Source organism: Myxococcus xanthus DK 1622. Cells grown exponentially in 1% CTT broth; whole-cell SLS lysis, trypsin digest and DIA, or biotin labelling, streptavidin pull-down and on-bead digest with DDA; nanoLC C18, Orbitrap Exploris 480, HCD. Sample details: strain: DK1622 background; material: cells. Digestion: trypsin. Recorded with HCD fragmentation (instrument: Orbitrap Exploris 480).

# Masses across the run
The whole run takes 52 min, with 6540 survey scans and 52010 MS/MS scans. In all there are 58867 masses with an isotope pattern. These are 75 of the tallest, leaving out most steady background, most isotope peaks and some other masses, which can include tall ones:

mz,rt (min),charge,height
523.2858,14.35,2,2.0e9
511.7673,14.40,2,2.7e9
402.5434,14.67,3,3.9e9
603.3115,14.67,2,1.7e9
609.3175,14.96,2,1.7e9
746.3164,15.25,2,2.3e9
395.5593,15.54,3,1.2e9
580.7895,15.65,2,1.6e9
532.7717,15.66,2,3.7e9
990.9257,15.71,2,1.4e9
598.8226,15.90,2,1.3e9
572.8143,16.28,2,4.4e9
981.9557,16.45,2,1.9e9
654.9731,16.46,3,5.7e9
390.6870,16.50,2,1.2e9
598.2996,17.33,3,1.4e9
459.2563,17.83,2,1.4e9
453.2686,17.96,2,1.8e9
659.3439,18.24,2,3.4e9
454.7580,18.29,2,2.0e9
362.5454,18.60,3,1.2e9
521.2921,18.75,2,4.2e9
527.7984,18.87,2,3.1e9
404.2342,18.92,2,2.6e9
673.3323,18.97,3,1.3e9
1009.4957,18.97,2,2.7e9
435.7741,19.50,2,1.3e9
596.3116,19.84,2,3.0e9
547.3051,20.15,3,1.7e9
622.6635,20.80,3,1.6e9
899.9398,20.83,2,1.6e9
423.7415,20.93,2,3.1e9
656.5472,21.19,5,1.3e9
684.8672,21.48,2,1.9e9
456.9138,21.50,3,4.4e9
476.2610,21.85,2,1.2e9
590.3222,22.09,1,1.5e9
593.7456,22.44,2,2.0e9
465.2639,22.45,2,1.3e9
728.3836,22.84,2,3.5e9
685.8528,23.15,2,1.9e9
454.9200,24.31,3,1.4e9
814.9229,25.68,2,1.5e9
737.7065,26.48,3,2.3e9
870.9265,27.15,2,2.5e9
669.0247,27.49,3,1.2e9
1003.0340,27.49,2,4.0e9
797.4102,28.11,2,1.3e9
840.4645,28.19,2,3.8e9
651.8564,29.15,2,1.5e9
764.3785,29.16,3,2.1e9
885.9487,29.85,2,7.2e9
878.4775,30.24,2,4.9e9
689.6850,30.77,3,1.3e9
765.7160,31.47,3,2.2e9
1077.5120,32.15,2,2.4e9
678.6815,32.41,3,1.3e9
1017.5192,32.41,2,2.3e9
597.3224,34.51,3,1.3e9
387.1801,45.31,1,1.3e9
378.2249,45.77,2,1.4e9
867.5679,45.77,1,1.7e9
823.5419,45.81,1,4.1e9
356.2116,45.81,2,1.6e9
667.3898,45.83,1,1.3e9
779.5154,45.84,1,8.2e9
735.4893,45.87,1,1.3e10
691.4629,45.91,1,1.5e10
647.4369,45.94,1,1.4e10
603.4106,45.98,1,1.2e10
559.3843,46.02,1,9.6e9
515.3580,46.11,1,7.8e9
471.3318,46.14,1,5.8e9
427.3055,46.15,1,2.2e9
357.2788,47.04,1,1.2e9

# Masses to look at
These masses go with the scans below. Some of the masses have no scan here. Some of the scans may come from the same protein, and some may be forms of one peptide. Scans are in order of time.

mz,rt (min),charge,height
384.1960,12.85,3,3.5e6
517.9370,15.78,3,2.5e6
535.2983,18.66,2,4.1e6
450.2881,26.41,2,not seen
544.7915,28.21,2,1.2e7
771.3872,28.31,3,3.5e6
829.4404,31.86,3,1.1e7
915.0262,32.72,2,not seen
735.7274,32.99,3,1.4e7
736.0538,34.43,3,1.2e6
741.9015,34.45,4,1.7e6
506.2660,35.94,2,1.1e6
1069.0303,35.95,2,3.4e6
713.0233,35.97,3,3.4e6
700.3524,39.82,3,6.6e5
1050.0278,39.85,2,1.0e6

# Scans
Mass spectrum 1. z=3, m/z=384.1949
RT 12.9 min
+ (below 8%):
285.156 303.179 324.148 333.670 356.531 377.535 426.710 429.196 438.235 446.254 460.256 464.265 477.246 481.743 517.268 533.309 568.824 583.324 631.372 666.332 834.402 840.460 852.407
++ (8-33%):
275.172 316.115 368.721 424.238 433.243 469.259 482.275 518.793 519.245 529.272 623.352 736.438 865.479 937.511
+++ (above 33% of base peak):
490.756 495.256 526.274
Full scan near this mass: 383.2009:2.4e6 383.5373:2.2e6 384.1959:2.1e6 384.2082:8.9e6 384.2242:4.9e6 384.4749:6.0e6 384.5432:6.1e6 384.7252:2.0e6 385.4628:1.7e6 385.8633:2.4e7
Identified fragments: 303.179: y2 +QR; 529.272: y4 +PE; 666.332: y5 +H; 333.670: y5++; 852.407: y6 +W; 426.710: y6++; 519.245: y8++ +GQ; 834.402: y6-H2O
Top candidate: IGQWHPEQR
Est. probability: 90%
Next best: none found
Probable co-eluting peptide: VADELKGYGAK [z=3] - 275.172: y3; 438.235: y4; 495.256: y5; 623.352: y6; 736.438: y7; 865.479: y8

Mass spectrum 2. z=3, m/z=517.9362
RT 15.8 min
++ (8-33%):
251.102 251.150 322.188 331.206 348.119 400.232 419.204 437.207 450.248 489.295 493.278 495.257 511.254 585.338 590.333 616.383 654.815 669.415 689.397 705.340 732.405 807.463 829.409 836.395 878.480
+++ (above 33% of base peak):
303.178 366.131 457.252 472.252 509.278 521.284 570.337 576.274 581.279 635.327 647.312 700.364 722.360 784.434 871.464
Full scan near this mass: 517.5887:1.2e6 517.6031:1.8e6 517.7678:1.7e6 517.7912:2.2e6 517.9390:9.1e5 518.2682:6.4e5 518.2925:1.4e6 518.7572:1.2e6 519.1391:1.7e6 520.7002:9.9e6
Identified fragments: 303.178: y2 +QR; 576.274: y5 +SAD; 647.312: y6 +A; 251.150: b2 +LH; 493.278: b4 +IE; 590.333: b5 +P; 689.397: b6 +V
Top candidate: LHIEPVSQASADQR at M+1
Est. probability: 99%
Next best: none found

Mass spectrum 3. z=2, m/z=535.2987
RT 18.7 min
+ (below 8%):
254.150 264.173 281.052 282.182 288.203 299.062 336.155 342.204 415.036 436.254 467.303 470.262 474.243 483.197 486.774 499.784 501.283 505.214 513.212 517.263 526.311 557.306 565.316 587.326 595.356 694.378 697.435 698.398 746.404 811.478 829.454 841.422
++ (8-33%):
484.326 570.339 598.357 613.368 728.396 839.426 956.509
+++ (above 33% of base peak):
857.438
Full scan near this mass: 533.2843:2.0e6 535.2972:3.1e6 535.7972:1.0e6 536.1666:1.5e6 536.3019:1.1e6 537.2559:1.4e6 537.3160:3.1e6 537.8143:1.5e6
Identified fragments: 288.203: y2 +IR; 484.326: y4 +PV; 613.368: y5 +E; 728.396: y6 +D; 857.438: y7 +E; 956.509: y8 +V; 342.204: b3 +LVE; 467.303: y4-NH3; 595.356: y5-H2O; 839.426: y7-H2O
Top candidate: LVEDEPVIR
Est. probability: 99%
Next best: none found

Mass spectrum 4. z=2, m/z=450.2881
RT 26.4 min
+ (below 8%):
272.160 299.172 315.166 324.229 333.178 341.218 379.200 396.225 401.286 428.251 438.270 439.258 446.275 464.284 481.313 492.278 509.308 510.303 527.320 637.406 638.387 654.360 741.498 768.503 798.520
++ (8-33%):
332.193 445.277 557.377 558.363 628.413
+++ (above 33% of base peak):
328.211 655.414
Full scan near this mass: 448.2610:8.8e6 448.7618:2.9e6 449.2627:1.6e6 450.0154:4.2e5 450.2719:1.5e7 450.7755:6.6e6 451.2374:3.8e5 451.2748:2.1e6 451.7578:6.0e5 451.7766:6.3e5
Identified fragments: 401.286: y3 +ILR; 557.377: y5 +GV; 628.413: y6 +A; 741.498: y7 +L; 798.520: y8 +G; 272.160: b3 +TGL
Top candidate: TGLAGVILR
Est. probability: 90%
Next best: none found

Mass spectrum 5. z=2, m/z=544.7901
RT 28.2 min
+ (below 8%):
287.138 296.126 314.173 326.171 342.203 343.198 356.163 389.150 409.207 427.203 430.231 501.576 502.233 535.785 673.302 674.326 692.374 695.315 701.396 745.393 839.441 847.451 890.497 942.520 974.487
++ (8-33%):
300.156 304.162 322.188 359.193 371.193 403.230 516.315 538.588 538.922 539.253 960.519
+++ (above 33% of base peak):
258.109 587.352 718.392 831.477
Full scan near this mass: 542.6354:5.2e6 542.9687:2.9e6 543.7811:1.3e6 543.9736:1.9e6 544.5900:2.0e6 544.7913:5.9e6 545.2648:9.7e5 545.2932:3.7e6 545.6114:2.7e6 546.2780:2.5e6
Identified fragments: 304.162: y2 +ER; 403.230: y3 +V; 516.315: y4 +L; 587.352: y5 +A; 718.392: y6 +M; 831.477: y7 +L; 960.519: y8 +E; 258.109: b3 +GAE; 371.193: b4 +L; 502.233: b5 +M; 287.138: y2-NH3; 343.198: a4; 535.785: precursor-H2O++; 314.173: internal AEL; 342.203: internal LVE
Top candidate: GAELMALVER
Est. probability: 99%
Next best: none found

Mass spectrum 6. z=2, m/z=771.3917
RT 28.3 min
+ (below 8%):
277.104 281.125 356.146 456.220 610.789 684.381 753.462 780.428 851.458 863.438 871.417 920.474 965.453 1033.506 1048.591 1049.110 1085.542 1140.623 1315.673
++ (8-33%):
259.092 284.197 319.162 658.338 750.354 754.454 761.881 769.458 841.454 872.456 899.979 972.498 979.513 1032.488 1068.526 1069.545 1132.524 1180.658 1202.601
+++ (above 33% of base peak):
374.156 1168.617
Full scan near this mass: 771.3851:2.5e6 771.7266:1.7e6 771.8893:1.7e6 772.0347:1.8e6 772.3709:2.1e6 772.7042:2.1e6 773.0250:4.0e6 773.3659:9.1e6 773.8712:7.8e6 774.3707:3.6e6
Identified fragments: nothing assigned
Top candidate: no peptide assigned

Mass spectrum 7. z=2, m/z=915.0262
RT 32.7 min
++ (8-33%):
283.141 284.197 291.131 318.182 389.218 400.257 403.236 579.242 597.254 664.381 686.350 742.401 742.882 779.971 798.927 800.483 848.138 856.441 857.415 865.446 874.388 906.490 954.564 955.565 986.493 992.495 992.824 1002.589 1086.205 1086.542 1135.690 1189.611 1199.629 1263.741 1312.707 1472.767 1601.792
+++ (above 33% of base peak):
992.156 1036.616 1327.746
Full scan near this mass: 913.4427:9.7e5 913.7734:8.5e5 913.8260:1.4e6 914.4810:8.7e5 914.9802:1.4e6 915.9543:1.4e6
Identified fragments: 800.483: y8; 1002.589: y10 +TT; 1327.746: y13 +PEV; 664.381: y13++; 284.197: b3 +VAI; 1312.707: b13; 400.257: y4-H2O; 403.236: internal AIFA
Top candidate: VAIFAPEVTTPVSVTVAK
Est. probability: 90%
Next best: none found

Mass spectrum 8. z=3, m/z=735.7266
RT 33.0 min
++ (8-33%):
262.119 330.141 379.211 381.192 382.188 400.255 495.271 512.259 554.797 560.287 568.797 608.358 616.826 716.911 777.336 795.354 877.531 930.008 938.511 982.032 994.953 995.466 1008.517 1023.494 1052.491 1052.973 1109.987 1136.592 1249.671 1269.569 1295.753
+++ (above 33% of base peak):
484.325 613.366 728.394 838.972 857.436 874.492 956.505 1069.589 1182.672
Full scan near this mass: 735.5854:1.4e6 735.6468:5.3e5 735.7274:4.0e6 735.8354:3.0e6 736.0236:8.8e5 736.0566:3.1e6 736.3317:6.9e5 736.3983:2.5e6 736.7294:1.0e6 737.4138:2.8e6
Against scan 3, this peptide measures about 1135.58 Da heavier. The peaks in common include that scan's y4, y5, y6, y7 and y8.
Identified fragments: 484.325: y4; 613.366: y5 +E; 728.394: y6 +D; 857.436: y7 +E; 956.505: y8 +V; 1069.589: y9 +L; 1182.672: y10 +L; 1295.753: y11 +I; 716.911: y12++ +H; 838.972: y14++ +PF; 874.492: y15++ +A; 938.511: y16++ +Q; 982.032: y17++ +S; 330.141: b4; 1023.494: b10; 512.259: b10++; 1136.592: b11 +L; 568.797: b11++; 1249.671: b12 +L; 930.008: y16-NH3++; 560.287: b11-NH3++; 616.826: b12-NH3++; 382.188: internal PFH; 495.271: internal PFHI; 608.358: internal PFHIL
Top candidate: AGNSQAPFHILLVEDEPVIR
Est. probability: 99%
Next best: none found

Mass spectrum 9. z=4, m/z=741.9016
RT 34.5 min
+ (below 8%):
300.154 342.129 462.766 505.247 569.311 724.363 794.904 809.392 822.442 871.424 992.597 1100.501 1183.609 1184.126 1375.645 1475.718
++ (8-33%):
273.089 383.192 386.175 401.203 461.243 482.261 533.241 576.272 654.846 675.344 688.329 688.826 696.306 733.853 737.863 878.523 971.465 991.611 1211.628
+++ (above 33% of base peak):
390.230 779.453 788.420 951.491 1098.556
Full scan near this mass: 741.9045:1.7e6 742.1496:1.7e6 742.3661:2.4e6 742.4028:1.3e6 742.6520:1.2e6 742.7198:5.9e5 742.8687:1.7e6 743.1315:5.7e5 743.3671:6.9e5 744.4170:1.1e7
Identified fragments: 569.311: y5; 779.453: y7 +PL; 390.230: y7++; 878.523: y8 +V; 991.611: y9 +L; 822.442: y24+++; 300.154: b3 +ADI; 401.203: b4 +T; 383.192: b4-H2O; 482.261: b5-H2O; 342.129: internal PED
Top candidate: ADITVVDVSGLHAGPTPEDVLVPLVHSAR
Est. probability: 90%
Next best: none found

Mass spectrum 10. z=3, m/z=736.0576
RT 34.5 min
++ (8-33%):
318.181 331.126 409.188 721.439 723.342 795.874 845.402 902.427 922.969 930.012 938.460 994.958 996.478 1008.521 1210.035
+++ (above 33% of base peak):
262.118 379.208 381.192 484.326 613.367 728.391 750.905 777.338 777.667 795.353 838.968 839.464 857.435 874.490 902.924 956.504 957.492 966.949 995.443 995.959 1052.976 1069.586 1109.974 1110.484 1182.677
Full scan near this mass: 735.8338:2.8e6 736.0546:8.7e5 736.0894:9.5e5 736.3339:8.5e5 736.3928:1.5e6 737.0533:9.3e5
Relative to scan 8, the neutral mass is about 0.99 Da heavier. Recurring here: scan 8's y5, y6, y7, y8, y9, y10, y14++ and y15++. Moved by the same mass: scan 8's b4 to 331.126.
Identified fragments: 484.326: y4; 613.367: y5 +E; 728.391: y6 +D; 857.435: y7 +E; 956.504: y8 +V; 1069.586: y9 +L; 1182.677: y10 +L; 838.968: y14++; 874.490: y15++ +A; 331.126: b4; 930.012: y16-NH3++; 721.439: internal PFHILL; 839.464: y14++ isotope
Top candidate: AGN[Deamidated]SQAPFHILLVEDEPVIR
Est. probability: 80%
Next best: AGNSQAPFHILLVEDEPVIR at M+1 (10%)
The 1 Da shift has two readings: isotope or deamidation.

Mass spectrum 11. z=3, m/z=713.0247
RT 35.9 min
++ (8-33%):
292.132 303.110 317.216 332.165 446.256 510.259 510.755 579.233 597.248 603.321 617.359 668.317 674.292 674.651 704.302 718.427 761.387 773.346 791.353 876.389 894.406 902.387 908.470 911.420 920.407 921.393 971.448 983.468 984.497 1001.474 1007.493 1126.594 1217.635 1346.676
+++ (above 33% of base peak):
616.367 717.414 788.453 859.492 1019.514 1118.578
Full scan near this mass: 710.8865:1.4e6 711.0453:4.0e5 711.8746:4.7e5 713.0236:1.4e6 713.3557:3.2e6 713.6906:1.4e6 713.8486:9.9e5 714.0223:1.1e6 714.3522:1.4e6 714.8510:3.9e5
Identified fragments: 317.216: y3 +GLK; 446.256: y4 +E; 616.367: y6 +GL; 717.414: y7 +T; 788.453: y8 +A; 859.492: y9 +A; 1019.514: y10 +C[Carbamidomethyl]; 510.259: y10++; 1118.578: y11 +V; 1217.635: y12 +V; 1346.676: y13 +E; 332.165: b3 +SML; 791.353: b8; 920.407: b9 +E; 674.292: b7-H2O; 773.346: b8-H2O; 902.387: b9-H2O; 1001.474: b10-H2O; 303.110: internal C[Carbamidomethyl]AA
Top candidate: SMLSDGTVEVVC[Carbamidomethyl]AATGLEGLK
Est. probability: 99%
Next best: none found

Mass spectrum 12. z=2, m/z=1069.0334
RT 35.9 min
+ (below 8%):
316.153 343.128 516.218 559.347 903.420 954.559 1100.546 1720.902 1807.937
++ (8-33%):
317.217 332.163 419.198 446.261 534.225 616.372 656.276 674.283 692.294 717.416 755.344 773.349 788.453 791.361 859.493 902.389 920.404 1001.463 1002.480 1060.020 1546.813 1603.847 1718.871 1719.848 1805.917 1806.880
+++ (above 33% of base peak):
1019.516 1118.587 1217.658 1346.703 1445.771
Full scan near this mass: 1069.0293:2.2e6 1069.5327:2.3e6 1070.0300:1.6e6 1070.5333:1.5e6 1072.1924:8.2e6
Same neutral mass as scan 11, at another charge and at about the same time. Shared peaks include that scan's y6, y7, y8, y9, y10, y11, y12 and y13.
Identified fragments: 317.217: y3 +GLK; 446.261: y4 +E; 559.347: y5 +L; 616.372: y6 +G; 717.416: y7 +T; 788.453: y8 +A; 859.493: y9 +A; 1019.516: y10 +C[Carbamidomethyl]; 1118.587: y11 +V; 1217.658: y12 +V; 1346.703: y13 +E; 1445.771: y14 +V; 1546.813: y15 +T; 1603.847: y16 +G; 1718.871: y17 +D; 1805.917: y18 +S; 332.163: b3 +SML; 419.198: b4 +S; 534.225: b5 +D; 692.294: b7 +GT; 791.361: b8 +V; 920.404: b9 +E; 516.218: b5-H2O; 674.283: b7-H2O; 773.349: b8-H2O; 902.389: b9-H2O; 1001.463: b10-H2O; 1100.546: b11-H2O; 1060.020: precursor-H2O++; 316.153: internal LSD
Top candidate: SMLSDGTVEVVC[Carbamidomethyl]AATGLEGLK
Est. probability: 99%
Next best: none found

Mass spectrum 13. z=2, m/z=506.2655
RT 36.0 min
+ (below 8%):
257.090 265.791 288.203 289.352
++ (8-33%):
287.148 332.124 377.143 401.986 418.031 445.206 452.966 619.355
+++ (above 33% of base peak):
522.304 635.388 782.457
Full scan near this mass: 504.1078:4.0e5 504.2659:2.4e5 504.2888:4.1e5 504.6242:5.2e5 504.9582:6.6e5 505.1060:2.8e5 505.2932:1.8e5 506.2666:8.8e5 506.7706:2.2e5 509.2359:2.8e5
Identified fragments: 288.203: y2 +LR; 522.304: y4 +SF; 635.388: y5 +L; 782.457: y6 +F; 377.143: b3 +DNF
Top candidate: DNFLSFLR
Est. probability: 99%
Next best: none found

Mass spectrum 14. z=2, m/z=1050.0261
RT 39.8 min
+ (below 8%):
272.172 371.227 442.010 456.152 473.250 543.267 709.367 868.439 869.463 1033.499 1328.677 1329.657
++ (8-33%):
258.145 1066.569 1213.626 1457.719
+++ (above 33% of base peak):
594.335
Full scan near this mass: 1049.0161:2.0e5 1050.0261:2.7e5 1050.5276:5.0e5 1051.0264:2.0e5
Identified fragments: 272.172: y2 +PR; 594.335: y5 +PPQ; 709.367: y6 +D; 1066.569: y9 +PFL; 1213.626: y10 +F; 1328.677: y11 +D; 1457.719: y12 +E; 258.145: b3 +SLG; 371.227: b4 +L; 543.267: b6 +GD; 1033.499: b10
Top candidate: SLGLGDVEDFPFLDPPQPR
Est. probability: 99%
Next best: none found

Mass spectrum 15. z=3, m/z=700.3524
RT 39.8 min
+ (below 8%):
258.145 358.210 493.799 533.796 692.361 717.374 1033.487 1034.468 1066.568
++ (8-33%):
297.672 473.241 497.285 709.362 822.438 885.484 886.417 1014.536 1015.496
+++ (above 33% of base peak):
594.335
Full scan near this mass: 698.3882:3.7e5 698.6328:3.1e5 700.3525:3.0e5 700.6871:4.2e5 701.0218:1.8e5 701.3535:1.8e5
Same neutral mass as scan 14, in a different charge state and at about the same time. Shared peaks include that scan's b3, b10, y5, y6 and y9.
Identified fragments: 497.285: y4; 594.335: y5 +P; 297.672: y5++; 709.362: y6 +D; 822.438: y7 +L; 1066.568: y9 +PF; 533.796: y9++; 258.145: b3 +SLG; 886.417: b9; 1033.487: b10 +F; 358.210: internal PFL; 473.241: internal PFLD
Top candidate: SLGLGDVEDFPFLDPPQPR
Est. probability: 90%
Next best: none found

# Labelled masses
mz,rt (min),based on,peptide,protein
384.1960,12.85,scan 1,IGQWHPEQR,hrpA
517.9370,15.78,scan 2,LHIEPVSQASADQR at M+1,hrpA
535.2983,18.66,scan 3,LVEDEPVIR,Response regulator (Q1D0M9)
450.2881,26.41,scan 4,TGLAGVILR,hrpA
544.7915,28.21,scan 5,GAELMALVER,Response regulator (Q1D0M9)
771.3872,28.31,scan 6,unknown,-
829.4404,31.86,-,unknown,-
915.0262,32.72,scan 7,VAIFAPEVTTPVSVTVAK,hrpA
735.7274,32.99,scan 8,AGNSQAPFHILLVEDEPVIR,Response regulator (Q1D0M9)
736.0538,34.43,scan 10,AGN[Deamidated]SQAPFHILLVEDEPVIR (uncertain),Response regulator (Q1D0M9)
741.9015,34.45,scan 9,ADITVVDVSGLHAGPTPEDVLVPLVHSAR,Amidohydrolase domain protein (Q1D0I0)
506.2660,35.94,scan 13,DNFLSFLR,hrpA
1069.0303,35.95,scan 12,SMLSDGTVEVVC[Carbamidomethyl]AATGLEGLK,Response regulator (Q1D0M9)
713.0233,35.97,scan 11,SMLSDGTVEVVC[Carbamidomethyl]AATGLEGLK,Response regulator (Q1D0M9)
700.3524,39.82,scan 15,SLGLGDVEDFPFLDPPQPR,hrpA
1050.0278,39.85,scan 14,SLGLGDVEDFPFLDPPQPR,hrpA

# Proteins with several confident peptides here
- Scans 1, 2, 4, 7, 13, 14 and 15: 6 peptides of ATP-dependent helicase HrpA (hrpA, Q1D7J3). These scans cover residues 330-343, 378-386, 389-407, 525-532, 578-586 and 1216-1233 of its 1242 residues.
- Scans 3, 5, 8, 10, 11 and 12: 4 peptides of Response regulator (MXAN_5656, Q1D0M9). These scans cover residues 2-21, 26-46 and 115-124 of its 133 residues.